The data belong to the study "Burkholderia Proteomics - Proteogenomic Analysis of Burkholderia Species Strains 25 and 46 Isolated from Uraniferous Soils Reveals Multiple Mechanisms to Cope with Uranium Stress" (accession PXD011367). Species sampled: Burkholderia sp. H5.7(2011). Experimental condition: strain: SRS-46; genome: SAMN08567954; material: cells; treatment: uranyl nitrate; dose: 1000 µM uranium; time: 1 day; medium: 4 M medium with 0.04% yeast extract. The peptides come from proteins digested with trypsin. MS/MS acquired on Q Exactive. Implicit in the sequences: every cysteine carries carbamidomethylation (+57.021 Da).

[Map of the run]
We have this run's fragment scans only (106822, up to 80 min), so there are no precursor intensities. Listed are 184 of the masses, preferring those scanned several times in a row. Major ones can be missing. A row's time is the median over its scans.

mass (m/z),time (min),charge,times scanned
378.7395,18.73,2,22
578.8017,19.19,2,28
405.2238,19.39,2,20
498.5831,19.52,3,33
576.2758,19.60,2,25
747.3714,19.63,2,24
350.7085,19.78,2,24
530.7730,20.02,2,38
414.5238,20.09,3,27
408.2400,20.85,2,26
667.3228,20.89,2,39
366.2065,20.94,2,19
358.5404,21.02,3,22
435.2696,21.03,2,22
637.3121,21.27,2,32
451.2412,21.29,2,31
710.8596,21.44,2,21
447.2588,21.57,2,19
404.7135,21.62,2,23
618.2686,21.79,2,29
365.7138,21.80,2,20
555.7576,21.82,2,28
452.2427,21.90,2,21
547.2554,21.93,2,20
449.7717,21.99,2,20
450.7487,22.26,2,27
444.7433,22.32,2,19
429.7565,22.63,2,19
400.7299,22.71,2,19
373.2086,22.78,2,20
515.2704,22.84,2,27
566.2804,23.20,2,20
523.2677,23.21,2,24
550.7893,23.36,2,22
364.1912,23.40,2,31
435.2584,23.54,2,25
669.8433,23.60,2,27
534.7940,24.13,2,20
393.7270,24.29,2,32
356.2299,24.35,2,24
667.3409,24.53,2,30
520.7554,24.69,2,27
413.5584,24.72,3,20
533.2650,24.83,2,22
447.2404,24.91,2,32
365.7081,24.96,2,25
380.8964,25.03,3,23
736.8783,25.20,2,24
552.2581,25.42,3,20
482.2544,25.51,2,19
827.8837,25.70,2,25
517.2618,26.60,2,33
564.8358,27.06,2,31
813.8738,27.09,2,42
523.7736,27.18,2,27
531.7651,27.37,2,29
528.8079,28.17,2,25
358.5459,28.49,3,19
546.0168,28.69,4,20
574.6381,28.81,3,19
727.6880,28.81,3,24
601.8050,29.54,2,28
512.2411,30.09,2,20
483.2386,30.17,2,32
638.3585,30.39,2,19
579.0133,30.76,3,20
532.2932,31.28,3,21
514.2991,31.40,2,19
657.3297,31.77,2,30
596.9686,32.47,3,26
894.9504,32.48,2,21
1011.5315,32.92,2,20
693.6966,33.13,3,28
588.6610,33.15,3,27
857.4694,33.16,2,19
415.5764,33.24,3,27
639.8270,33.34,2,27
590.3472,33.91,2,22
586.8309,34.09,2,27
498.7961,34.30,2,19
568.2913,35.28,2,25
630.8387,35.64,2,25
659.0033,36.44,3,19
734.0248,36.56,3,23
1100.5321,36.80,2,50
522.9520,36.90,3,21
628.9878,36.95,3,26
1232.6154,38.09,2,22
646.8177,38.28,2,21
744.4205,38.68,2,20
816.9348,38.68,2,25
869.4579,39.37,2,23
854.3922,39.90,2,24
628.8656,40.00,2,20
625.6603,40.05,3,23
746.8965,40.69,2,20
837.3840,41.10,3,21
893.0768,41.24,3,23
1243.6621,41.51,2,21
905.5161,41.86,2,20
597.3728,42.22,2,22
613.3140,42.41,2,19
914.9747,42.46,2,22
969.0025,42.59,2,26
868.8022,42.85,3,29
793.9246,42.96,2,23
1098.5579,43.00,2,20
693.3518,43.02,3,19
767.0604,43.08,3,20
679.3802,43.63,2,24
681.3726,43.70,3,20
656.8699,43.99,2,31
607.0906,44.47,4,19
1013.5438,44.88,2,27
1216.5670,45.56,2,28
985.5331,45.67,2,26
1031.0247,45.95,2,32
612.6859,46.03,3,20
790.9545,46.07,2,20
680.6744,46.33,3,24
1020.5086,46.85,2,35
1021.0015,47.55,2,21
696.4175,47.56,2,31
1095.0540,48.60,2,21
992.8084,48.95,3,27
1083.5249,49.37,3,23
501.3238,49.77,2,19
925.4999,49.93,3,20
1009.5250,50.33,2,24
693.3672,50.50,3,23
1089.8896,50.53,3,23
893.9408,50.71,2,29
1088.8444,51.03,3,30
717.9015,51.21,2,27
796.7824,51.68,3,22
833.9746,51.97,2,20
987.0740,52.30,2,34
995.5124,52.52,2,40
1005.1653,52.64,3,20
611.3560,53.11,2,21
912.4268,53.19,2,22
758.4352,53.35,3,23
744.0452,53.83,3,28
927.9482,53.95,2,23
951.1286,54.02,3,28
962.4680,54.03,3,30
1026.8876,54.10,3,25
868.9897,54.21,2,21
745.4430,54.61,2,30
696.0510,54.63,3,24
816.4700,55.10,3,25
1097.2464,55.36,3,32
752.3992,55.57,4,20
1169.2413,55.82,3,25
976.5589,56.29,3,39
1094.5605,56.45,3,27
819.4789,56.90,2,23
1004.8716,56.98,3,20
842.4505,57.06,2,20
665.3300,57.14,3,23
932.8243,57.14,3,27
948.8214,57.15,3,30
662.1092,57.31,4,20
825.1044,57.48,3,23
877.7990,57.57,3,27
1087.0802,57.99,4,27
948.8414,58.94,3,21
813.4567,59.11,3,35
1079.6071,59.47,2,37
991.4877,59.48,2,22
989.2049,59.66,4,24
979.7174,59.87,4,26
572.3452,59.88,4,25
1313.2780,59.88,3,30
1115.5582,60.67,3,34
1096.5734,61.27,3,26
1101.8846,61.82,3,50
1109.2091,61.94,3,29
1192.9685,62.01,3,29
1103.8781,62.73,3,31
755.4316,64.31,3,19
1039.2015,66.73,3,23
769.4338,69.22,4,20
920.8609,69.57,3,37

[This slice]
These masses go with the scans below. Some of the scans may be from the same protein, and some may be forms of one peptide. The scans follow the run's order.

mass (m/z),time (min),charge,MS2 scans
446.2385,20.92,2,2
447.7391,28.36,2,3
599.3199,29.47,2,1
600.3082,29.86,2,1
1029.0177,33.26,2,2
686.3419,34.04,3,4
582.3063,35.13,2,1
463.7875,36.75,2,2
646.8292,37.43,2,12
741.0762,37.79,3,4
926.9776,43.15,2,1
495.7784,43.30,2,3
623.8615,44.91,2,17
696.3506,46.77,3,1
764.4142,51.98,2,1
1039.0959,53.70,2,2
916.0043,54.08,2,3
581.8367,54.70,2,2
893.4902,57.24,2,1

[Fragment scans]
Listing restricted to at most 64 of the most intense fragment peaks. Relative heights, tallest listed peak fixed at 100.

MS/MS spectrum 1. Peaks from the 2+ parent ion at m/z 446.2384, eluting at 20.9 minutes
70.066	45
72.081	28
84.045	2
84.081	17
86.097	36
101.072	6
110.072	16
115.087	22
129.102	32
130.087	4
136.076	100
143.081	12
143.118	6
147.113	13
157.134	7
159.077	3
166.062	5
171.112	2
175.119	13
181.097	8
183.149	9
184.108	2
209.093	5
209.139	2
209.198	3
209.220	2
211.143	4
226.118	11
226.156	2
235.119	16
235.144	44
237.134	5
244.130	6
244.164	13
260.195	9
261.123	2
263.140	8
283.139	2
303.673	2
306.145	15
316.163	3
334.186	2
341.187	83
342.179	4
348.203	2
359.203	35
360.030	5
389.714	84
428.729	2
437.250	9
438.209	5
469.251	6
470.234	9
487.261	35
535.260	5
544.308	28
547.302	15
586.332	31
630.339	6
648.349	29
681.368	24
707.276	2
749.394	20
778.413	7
Peak identities:
imm. P	70.07
imm. V	72.08
imm. Q-NH3	84.05
imm. Q	101.07
a2	115.09
imm. Y	136.08
b2	143.08
y1	175.12
QP internal	226.12
YV-CO internal	235.14
YV internal	263.14
b3	306.15
y3-NH3	342.18
y3	359.20
y4-H2O	469.25
y4-NH3	470.23
y4	487.26
y5	586.33
y6	749.39
Top hit: AAYVQPSR, firm, 99%
Looks chimeric with: IPHVSNPK [z=2] - y1 147.11, b2 211.14, y2 244.16, b3 348.20, y5 544.31, b6 648.35, y6 681.37

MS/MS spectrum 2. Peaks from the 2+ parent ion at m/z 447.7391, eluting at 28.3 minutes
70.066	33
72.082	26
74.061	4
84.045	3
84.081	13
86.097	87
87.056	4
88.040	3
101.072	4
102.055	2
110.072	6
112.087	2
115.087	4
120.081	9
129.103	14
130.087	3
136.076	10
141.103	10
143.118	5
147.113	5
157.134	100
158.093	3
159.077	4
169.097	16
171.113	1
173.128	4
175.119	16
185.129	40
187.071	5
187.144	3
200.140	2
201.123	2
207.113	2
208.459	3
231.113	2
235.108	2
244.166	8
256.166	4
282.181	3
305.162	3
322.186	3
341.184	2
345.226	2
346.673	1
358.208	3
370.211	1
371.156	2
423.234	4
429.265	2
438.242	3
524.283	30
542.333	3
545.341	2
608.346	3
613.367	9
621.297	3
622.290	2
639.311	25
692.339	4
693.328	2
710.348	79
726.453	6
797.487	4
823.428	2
Peak identities:
imm. T	74.06
imm. L/I	86.10
imm. D	88.04
imm. R-NH3	112.09
imm. F	120.08
a2	157.13
y1-NH3	158.09
AD-CO internal	159.08
y1	175.12
b2	185.13
AD internal	187.07
b3	256.17
y2-NH3	305.16
y2	322.19
y6-H2O 2+	346.67
y3	423.23
y4	524.28
y5-H2O	621.30
y5	639.31
y6-H2O	692.34
y6-NH3	693.33
y6	710.35
y7	823.43
Top hit: ALADTTFR, firm, 99%

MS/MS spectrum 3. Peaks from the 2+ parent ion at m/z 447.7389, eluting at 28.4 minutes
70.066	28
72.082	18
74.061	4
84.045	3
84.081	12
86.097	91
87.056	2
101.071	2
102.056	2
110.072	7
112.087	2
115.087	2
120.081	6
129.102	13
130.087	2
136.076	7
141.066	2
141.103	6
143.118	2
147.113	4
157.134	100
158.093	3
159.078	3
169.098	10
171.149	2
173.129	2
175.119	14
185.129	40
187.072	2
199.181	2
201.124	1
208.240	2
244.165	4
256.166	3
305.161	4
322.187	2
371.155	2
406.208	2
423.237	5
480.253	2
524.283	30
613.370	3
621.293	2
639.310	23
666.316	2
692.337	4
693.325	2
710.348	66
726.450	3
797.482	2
The same precursor as scan 2 and at about the same time. The peaks in common include that scan's b2, b3, y1, y2, y3, y4, y5 and y6.
Peak identities:
imm. T	74.06
imm. L/I	86.10
imm. R-NH3	112.09
imm. F	120.08
a2	157.13
y1-NH3	158.09
AD-CO internal	159.08
y1	175.12
b2	185.13
AD internal	187.07
b3	256.17
y2-NH3	305.16
y2	322.19
y3-NH3	406.21
y3	423.24
y4	524.28
y5	639.31
y6-H2O	692.34
y6-NH3	693.33
y6	710.35
Top hit: ALADTTFR, firm, 99%

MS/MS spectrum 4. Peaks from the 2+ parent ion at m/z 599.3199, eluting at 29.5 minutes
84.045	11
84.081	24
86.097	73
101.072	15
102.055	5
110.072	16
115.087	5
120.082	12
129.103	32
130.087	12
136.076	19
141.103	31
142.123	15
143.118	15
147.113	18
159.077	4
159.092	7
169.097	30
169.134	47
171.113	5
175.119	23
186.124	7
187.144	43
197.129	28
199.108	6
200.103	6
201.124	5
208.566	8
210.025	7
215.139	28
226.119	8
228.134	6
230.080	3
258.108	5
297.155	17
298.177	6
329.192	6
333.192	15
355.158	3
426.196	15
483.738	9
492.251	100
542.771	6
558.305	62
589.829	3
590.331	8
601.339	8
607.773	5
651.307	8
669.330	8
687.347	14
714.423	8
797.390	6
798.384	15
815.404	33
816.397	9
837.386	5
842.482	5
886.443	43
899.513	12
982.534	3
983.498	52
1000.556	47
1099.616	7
Peak identities:
imm. E-H2O	84.05
imm. K-NH3	84.08
imm. L/I	86.10
imm. Q	101.07
imm. E	102.06
y1-H2O	129.10
y1-NH3	130.09
PA-CO internal	141.10
y1	147.11
imm. W	159.09
PA internal	169.10
TP-CO internal	171.11
a2	187.14
b2-H2O	197.13
TP internal	199.11
AQ internal	200.10
b2	215.14
PQ internal	226.12
QE internal	258.11
PAQ internal	297.16
y2	333.19
PAQE internal	426.20
y8-NH3 2+	483.74
y8 2+	492.25
y9 2+	542.77
y4	558.31
PAQEPQ internal	651.31
y5-H2O	669.33
y5	687.35
y6-H2O	797.39
y6-NH3	798.38
y6	815.40
y7	886.44
y8	983.50
Top hit: ITPAQEPQWK, firm, 99%

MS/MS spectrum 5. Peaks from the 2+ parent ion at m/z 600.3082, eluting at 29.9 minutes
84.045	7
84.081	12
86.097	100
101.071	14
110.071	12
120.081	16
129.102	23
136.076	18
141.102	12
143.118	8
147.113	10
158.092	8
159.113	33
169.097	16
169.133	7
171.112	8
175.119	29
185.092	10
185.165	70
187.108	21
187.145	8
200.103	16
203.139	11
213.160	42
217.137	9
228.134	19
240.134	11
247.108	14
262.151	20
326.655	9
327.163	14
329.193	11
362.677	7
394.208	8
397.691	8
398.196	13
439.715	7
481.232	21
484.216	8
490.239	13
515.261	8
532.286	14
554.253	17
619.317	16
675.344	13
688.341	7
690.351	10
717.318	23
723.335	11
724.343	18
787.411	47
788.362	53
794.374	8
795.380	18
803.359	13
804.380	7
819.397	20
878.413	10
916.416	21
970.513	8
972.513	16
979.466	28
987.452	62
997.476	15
Peak identities:
imm. E-H2O	84.05
imm. L/I	86.10
imm. Q	101.07
imm. Y	136.08
y1-NH3	158.09
y1	175.12
a2	185.17
b2	213.16
y2	262.15
y4	554.25
y5	717.32
y6	788.36
y7	916.42
y8	987.45
Top hit: LVAQAYYESR, firm, 99%

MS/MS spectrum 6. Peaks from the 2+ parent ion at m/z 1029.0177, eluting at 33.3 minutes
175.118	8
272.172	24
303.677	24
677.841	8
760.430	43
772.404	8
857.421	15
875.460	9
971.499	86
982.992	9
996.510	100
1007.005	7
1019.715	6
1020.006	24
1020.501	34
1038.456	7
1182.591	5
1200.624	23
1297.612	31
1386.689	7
Peak identities:
y1	175.12
y7	760.43
b8	857.42
y8	875.46
y18 2+	971.50
precursor-H2O 2+	1020.01
precursor-NH3 2+	1020.50
b11	1182.59
y11	1200.62
b12	1297.61
y13	1386.69
Top hit: DTQLGRGEPVEDSAQVISR, good, 90%

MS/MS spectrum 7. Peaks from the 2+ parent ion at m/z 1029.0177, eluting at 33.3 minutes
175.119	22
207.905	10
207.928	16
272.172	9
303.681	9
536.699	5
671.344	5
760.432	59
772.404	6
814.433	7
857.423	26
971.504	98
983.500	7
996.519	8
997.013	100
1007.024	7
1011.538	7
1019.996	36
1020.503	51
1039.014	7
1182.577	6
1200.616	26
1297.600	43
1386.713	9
The same precursor as scan 6 and at about the same time. Recurring here: scan 6's b8, b11, b12, y1, y7, y11 and y18 2+.
Peak identities:
y1	175.12
b6	671.34
y7	760.43
b8	857.42
y18 2+	971.50
precursor-H2O 2+	1020.00
precursor-NH3 2+	1020.50
b11	1182.58
y11	1200.62
b12	1297.60
Top hit: DTQLGRGEPVEDSAQVISR, good, 90%

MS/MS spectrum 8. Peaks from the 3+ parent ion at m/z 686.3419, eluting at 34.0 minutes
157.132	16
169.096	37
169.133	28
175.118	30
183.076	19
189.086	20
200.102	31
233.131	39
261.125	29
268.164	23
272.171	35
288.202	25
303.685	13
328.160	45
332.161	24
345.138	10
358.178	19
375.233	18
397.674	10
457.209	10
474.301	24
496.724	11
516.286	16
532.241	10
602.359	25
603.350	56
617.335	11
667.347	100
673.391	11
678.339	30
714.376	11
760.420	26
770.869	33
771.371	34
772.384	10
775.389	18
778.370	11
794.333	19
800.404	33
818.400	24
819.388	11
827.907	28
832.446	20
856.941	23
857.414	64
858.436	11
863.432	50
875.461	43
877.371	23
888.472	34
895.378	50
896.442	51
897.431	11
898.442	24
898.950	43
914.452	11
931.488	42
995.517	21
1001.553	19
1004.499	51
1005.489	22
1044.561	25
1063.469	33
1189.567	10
Same neutral mass as scan 6, in a different charge state. Recurring here: that scan's b8, y1, y7 and y8.
Peak identities:
y1	175.12
a2	189.09
b3	345.14
y3	375.23
y4	474.30
y5	602.36
y6	673.39
y7	760.42
y15 2+	800.40
y16 2+	856.94
b8	857.41
y8-NH3	858.44
y8	875.46
b17 2+	898.44
b17 2+ iso1	898.95
y9	1004.50
Top hit: DTQLGRGEPVEDSAQVISR, good, 90%

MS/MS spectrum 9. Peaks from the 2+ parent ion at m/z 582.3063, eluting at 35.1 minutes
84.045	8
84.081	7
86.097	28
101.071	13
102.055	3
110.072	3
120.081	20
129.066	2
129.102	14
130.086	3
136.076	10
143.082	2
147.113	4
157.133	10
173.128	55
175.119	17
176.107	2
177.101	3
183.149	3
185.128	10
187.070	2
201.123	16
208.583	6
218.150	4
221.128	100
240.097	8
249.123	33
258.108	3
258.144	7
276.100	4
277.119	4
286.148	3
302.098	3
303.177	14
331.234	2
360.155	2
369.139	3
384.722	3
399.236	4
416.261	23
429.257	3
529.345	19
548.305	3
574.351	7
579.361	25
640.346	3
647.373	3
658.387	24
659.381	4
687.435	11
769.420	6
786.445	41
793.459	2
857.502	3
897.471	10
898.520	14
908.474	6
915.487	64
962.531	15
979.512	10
Peak identities:
imm. E-H2O	84.05
imm. L/I	86.10
imm. Q	101.07
imm. E	102.06
imm. F	120.08
y1	175.12
a2	221.13
EQ-H2O internal	240.10
b2	249.12
EQ internal	258.11
FE internal	277.12
y2-NH3	286.15
y2	303.18
b3-H2O	360.16
y6-H2O 2+	384.72
y3-NH3	399.24
y3	416.26
y4	529.35
y5	658.39
y6-NH3	769.42
y6	786.45
y7-H2O	897.47
y7	915.49
Top hit: TFEQEIIQR, firm, 99%
Looks chimeric with: TVGAM[+15.9949]LSGVIAK [z=2] - y1 147.11, b2 201.12, y2 218.15, b3 258.14, y3 331.23, y6 574.35, y7 687.44, y10 962.53

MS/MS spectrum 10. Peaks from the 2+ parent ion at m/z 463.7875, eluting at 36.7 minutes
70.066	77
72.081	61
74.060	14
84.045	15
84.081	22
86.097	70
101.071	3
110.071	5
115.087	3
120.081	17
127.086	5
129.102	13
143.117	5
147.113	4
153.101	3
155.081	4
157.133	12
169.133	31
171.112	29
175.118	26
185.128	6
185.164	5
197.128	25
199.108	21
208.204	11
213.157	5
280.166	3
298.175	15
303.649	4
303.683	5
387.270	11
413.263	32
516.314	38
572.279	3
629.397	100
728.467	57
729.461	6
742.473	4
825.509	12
Peak identities:
imm. P	70.07
imm. V	72.08
a1	74.06
imm. E-H2O	84.05
imm. L/I	86.10
PV-CO internal	169.13
a2	171.11
y1	175.12
VI-CO internal	185.16
PV internal	197.13
b2	199.11
VI internal	213.16
b3-H2O	280.17
b3	298.18
y3	387.27
y7 2+	413.26
y4	516.31
y5	629.40
y6	728.47
y7	825.51
Top hit: TPVIEIVR, firm, 99%

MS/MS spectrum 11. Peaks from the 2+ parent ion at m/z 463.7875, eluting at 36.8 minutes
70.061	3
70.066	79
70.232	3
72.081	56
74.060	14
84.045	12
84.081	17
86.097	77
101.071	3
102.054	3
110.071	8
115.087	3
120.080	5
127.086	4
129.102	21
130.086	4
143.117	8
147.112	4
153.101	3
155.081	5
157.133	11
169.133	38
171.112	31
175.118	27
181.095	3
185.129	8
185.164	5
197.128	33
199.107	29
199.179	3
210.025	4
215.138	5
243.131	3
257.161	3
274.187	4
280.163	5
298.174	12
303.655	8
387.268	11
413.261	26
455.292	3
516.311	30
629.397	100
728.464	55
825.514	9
The same precursor as scan 10 and at about the same time. The peaks in common include scan 10's b3, y1, y3, y4, y5, y6, y7 and y7 2+.
Peak identities:
imm. P	70.07
imm. V	72.08
a1	74.06
imm. E-H2O	84.05
imm. L/I	86.10
imm. E	102.05
PV-CO internal	169.13
a2	171.11
y1	175.12
b2-H2O	181.10
PV internal	197.13
b2	199.11
IE-CO internal	215.14
IE internal	243.13
y2-NH3	257.16
y2	274.19
b3-H2O	280.16
b3	298.17
y3	387.27
y7 2+	413.26
y4	516.31
y5	629.40
y6	728.46
y7	825.51
Top hit: TPVIEIVR, firm, 99%

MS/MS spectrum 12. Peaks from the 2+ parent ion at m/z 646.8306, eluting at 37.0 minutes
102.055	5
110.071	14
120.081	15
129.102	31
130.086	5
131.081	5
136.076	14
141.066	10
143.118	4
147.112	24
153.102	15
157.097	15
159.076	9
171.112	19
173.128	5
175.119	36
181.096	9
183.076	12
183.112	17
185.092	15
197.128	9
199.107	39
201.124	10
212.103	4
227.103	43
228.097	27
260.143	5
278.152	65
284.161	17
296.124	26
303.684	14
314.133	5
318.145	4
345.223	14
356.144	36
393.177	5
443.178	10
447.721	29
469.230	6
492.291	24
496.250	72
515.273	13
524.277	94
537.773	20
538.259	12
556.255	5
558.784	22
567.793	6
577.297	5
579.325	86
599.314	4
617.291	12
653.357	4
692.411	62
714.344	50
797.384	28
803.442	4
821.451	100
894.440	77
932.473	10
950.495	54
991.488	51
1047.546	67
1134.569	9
Peak identities:
y1-H2O	129.10
y1-NH3	130.09
imm. Y	136.08
y1	147.11
a2	173.13
b2-H2O	183.11
b2	201.12
y2-H2O	260.14
y2	278.15
b3-H2O	284.16
PGY internal	318.15
y3	393.18
y8 2+	447.72
y9 2+	496.25
y10-H2O 2+	537.77
y10-NH3 2+	538.26
y5	577.30
PPGYAL internal	599.31
PGYALD internal	617.29
y7	797.38
y8	894.44
y9	991.49
Top hit: LSTPPGYALDMK, firm, 99%

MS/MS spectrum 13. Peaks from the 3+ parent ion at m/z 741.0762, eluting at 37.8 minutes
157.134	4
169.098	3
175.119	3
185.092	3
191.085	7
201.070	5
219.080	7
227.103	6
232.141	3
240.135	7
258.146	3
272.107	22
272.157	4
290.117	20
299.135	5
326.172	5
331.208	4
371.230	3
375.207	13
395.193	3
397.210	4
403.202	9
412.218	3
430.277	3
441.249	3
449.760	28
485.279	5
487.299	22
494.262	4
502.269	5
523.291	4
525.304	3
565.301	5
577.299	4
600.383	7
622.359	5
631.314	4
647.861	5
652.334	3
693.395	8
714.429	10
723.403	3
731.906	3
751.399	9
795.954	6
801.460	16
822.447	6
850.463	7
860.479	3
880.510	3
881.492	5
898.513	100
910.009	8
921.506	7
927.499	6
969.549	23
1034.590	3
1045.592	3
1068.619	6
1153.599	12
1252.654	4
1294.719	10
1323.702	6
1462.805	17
Peak identities:
PA internal	169.10
y1	175.12
PS internal	185.09
a2	191.09
b2-H2O	201.07
b2	219.08
PE internal	227.10
y2	232.14
EK-H2O internal	240.14
EK internal	258.15
b3-H2O	272.11
b3	290.12
PSN internal	299.14
PEV internal	326.17
y3	331.21
SAIV internal	371.23
a4	375.21
PAPE internal	395.19
APEV internal	397.21
b4	403.20
PSNL internal	412.22
y4	430.28
y9-NH3 2+	441.25
y9 2+	449.76
y10 2+	485.28
y5	487.30
PAPEV internal	494.26
b5	502.27
PAPEVA internal	565.30
b11 2+	577.30
y6	600.38
b6	631.31
y13 2+	647.86
y7	714.43
y15 2+	731.91
y16 2+	795.95
y8	801.46
y17 2+	860.48
y9-H2O	880.51
y9-NH3	881.49
y9	898.51
y18 2+	910.01
b9	927.50
y10	969.55
y21 2+	1045.59
y11	1068.62
b11	1153.60
b12	1252.65
y13	1294.72
b13	1323.70
y15	1462.81
Top hit: MSAIVEKPAPEVAPSNLGVVGR, firm, 99%

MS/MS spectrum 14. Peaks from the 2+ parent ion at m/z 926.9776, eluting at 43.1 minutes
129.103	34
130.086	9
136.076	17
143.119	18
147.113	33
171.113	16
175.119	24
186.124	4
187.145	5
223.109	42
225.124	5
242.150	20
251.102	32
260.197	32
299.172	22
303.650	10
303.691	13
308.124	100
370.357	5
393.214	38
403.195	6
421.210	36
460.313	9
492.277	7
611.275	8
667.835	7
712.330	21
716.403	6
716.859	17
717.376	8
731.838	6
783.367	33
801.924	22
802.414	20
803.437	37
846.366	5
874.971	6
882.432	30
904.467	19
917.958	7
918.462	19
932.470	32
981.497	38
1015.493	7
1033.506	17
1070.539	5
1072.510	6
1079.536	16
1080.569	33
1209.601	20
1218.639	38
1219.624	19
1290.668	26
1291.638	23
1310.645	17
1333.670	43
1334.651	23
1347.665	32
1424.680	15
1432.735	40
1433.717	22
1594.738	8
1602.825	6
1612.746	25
Peak identities:
y1-H2O	129.10
y1-NH3	130.09
imm. Y	136.08
GI-CO internal	143.12
y1	147.11
GI internal	171.11
GK internal	186.12
a2	223.11
b2	251.10
y2	260.20
b3	308.12
a4	393.21
b4-H2O	403.20
b4	421.21
y4	460.31
y12 2+	716.86
b13-H2O 2+	731.84
y14 2+	801.92
b8-H2O	802.41
y7	904.47
precursor-H2O 2+	917.96
precursor-NH3 2+	918.46
y8	1033.51
y10	1218.64
y11	1333.67
y12	1432.74
y14	1602.83
Top hit: SYGIVDGKEWEESIIK, firm, 99%
Looks chimeric with: IQGMNTEVVVATGYTDR [z=2] - y1 175.12, b2 242.15, b3 299.17, y5 611.28, y6 712.33, y7 783.37, y8 882.43, y9 981.50, y10 1080.57

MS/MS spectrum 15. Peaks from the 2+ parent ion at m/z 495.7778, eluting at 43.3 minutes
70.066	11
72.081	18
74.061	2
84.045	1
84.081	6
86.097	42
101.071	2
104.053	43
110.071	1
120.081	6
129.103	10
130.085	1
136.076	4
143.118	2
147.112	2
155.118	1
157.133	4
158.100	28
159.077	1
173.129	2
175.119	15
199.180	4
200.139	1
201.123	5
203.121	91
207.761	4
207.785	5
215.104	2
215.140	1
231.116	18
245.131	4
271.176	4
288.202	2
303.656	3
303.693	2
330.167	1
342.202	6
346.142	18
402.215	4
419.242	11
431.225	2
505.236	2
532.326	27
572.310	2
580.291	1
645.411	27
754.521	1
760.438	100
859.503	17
Peak identities:
imm. V	72.08
imm. L/I	86.10
imm. M	104.05
y1	175.12
a2	203.12
VD internal	215.10
b2	231.12
IM internal	245.13
y2-NH3	271.18
y2	288.20
DII internal	342.20
b3	346.14
y3-NH3	402.22
y3	419.24
y4	532.33
b5	572.31
y5	645.41
y6	760.44
y7	859.50
Top hit: MVDIIMIR, firm, 99%

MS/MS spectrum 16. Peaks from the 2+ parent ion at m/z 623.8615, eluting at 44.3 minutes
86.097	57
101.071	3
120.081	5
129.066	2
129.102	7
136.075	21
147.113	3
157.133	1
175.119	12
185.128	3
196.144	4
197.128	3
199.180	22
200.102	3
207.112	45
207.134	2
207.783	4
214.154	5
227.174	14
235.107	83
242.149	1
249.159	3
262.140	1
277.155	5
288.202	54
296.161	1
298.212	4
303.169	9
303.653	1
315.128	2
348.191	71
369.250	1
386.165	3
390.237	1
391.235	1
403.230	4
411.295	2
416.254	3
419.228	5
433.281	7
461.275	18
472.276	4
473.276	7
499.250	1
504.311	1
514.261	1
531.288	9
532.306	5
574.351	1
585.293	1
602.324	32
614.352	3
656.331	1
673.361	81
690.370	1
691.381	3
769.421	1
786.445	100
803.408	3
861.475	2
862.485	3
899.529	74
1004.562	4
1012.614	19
Peak identities: no assignments
Top hit: unassigned

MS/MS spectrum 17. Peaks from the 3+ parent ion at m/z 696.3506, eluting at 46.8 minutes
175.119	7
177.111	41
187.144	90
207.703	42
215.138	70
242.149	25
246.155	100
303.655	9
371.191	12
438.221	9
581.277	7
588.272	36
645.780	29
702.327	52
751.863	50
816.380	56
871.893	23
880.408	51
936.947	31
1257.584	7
Peak identities:
y1	175.12
a2	187.14
b2	215.14
LQ internal	242.15
y2	246.16
LQE internal	371.19
y8 2+	438.22
y11 2+	588.27
y12 2+	645.78
y13 2+	702.33
y14 2+	751.86
y15 2+	816.38
y16-NH3 2+	871.89
y16 2+	880.41
y17 2+	936.95
Top hit: TLLQEVIDANDAATRDDAR, firm, 99%

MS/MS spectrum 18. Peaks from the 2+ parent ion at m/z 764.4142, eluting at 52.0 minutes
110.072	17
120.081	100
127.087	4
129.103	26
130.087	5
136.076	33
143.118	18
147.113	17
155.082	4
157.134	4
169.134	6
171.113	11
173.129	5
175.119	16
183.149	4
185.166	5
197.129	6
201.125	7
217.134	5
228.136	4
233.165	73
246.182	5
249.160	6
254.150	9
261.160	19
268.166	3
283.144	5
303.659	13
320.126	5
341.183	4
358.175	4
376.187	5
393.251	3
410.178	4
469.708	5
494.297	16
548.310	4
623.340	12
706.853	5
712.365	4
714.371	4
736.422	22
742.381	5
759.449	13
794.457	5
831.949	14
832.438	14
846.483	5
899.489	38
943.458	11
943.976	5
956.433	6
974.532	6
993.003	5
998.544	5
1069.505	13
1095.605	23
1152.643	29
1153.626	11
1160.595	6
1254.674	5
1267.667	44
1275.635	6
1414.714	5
Peak identities:
imm. F	120.08
GP-CO internal	127.09
y1-H2O	129.10
y1-NH3	130.09
imm. Y	136.08
y1	147.11
GP internal	155.08
PV-CO internal	169.13
PV internal	197.13
a2	233.17
y2	246.18
GPV internal	254.15
b2	261.16
FDG internal	320.13
b3-H2O	358.18
b3	376.19
y3	393.25
y4	494.30
y9 2+	548.31
y5	623.34
y6	736.42
y7	899.49
y8	998.54
y9	1095.61
y10	1152.64
y11	1267.67
y12	1414.71
Top hit: LFDGPVYLETFVK, firm, 99%

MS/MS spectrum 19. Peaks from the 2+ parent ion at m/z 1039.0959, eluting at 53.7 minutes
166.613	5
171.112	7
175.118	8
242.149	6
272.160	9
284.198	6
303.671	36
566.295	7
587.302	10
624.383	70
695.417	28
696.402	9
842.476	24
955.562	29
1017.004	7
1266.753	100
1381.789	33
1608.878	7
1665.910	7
Peak identities:
b2	171.11
y1	175.12
LQ internal	242.15
b3	284.20
b6-NH3	566.30
y6	624.38
y7	695.42
b7	696.40
y8	842.48
y9	955.56
y12	1266.75
y13	1381.79
y16	1665.91
Top hit: VALQGNLDPTILFAPPAAIR, firm, 99%

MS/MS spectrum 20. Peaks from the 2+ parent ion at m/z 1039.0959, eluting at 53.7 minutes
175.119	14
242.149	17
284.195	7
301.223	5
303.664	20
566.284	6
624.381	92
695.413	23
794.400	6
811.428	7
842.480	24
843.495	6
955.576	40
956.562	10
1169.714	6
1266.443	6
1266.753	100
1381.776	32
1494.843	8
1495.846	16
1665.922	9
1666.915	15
The same precursor as scan 19 and at about the same time. The peaks in common include that scan's y1, y6, y7, y8, y9, y12, y13 and y16.
Peak identities:
y1	175.12
LQ internal	242.15
b3	284.20
b6-NH3	566.28
y6	624.38
y7	695.41
b8-NH3	794.40
b8	811.43
y8	842.48
y9	955.58
y11	1169.71
y12	1266.75
y13	1381.78
y14	1494.84
y16	1665.92
y16 iso1	1666.92
Top hit: VALQGNLDPTILFAPPAAIR, firm, 99%

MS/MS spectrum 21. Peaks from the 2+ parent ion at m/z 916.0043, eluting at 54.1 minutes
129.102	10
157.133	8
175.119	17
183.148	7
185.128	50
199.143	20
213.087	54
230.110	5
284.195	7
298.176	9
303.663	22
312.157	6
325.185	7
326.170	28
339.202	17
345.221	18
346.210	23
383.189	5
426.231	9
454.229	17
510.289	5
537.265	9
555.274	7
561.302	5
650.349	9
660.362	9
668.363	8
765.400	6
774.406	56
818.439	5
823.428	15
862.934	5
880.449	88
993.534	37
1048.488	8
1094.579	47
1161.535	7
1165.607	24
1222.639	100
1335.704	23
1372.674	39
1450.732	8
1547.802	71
Peak identities:
a2	157.13
y1	175.12
b2	185.13
PD internal	213.09
GAT internal	230.11
b3	284.20
VPD internal	312.16
PDI internal	326.17
y3	345.22
AVPD internal	383.19
PDIGA internal	454.23
PDIGAT internal	555.27
y5	561.30
y6	660.36
y13 2+	668.36
y15-H2O 2+	765.40
y15 2+	774.41
y7	823.43
y8	880.45
y9	993.53
y10	1094.58
y11	1165.61
y12	1222.64
y13	1335.70
y14	1450.73
y15	1547.80
Top hit: LAVPDIGATLGYVTDAVR, firm, 99%

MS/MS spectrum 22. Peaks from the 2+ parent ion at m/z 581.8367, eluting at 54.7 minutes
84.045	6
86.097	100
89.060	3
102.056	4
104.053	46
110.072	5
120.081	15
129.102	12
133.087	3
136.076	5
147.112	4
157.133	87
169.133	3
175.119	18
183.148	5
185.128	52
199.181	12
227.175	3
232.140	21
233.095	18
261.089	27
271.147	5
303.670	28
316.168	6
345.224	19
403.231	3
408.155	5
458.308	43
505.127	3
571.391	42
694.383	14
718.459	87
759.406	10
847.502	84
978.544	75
Peak identities:
imm. E-H2O	84.05
imm. L/I	86.10
imm. E	102.06
imm. M	104.05
imm. F	120.08
a2	157.13
y1	175.12
b2	185.13
LL-CO internal	199.18
LL internal	227.18
y2	232.14
ME-CO internal	233.10
ME internal	261.09
b3	316.17
y3	345.22
MEF internal	408.16
y4	458.31
y5	571.39
y6	718.46
y7	847.50
y8	978.54
Top hit: ALMEFLLLGR, firm, 99%

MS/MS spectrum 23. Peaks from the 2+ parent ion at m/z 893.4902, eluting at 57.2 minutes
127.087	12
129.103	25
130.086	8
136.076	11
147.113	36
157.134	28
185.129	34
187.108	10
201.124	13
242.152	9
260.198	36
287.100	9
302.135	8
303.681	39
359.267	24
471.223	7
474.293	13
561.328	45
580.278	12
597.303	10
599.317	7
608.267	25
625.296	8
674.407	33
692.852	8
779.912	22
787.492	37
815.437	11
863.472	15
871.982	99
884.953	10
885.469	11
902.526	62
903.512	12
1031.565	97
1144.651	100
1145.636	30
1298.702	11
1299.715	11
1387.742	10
Peak identities: no assignments
Top hit: no reliable match

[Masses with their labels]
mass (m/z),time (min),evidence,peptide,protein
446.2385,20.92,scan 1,AAYVQPSR,glyQ
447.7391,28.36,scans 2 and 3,ALADTTFR,LTXXQ motif family protein (A0A1B4LAP2)
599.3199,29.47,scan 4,ITPAQEPQWK,LTXXQ motif family protein (A0A1B4LAP2)
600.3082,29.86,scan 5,LVAQAYYESR,glyQ
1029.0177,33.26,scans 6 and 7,DTQLGRGEPVEDSAQVISR,Ornithine carbamoyltransferase (A0A0J5X7P2)
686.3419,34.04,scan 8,DTQLGRGEPVEDSAQVISR,Ornithine carbamoyltransferase (A0A0J5X7P2)
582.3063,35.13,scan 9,TFEQEIIQR,Ornithine carbamoyltransferase (A0A0J5X7P2)
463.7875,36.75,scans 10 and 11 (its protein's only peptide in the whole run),TPVIEIVR,MFS transporter (A0A103RQH5) (rests on one peptide)
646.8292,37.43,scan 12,LSTPPGYALDMK,Ornithine carbamoyltransferase (A0A0J5X7P2)
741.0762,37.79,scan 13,MSAIVEKPAPEVAPSNLGVVGR,UTP--glucose-1-phosphate uridylyltransferase (A0AAU8UGX1)
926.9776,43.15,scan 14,SYGIVDGKEWEESIIK,UTP--glucose-1-phosphate uridylyltransferase (A0AAU8UGX1)
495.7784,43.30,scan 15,MVDIIMIR,Ornithine carbamoyltransferase (A0A0J5X7P2)
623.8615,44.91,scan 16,unknown,-
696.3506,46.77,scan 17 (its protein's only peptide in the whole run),TLLQEVIDANDAATRDDAR,Pilus assembly protein FimV (A0A1B4LL61) (rests on one peptide)
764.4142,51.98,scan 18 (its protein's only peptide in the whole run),LFDGPVYLETFVK,era (rests on one peptide)
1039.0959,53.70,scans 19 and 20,VALQGNLDPTILFAPPAAIR,hemE
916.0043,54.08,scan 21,LAVPDIGATLGYVTDAVR,hemE
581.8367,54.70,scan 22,ALMEFLLLGR,Ornithine carbamoyltransferase (A0A0J5X7P2)
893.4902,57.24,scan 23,unknown,-

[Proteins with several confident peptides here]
- Scans 1 and 5: 2 peptides of Glycine--tRNA ligase alpha subunit (glyQ, A0A1R1JDP2, Burkholderia ubonensis). These scans cover residues 51-58 and 283-292 of its 334 residues.
- Scans 2, 3 and 4: 2 peptides of LTXXQ motif family protein (WJ35_03465, A0A1B4LAP2, Burkholderia ubonensis). These scans cover residues 60-69 and 135-142 of its 176 residues.
- Scans 6, 7, 8, 9, 12, 15 and 22: 5 peptides of Ornithine carbamoyltransferase (VL15_09305, A0A0J5X7P2, Burkholderia cepacia). These scans cover residues 81-116, 183-194 and 297-306 of its 309 residues.
- Scans 13 and 14: 2 peptides of UTP--glucose-1-phosphate uridylyltransferase (WK67_10450, A0AAU8UGX1, Burkholderia ubonensis). These scans cover residues 170-207 of its 294 residues.
- Scans 19, 20 and 21: 2 peptides of Uroporphyrinogen decarboxylase (hemE, A0AB73FQT8, Burkholderia ubonensis). These scans cover residues 125-142 and 304-323 of its 376 residues.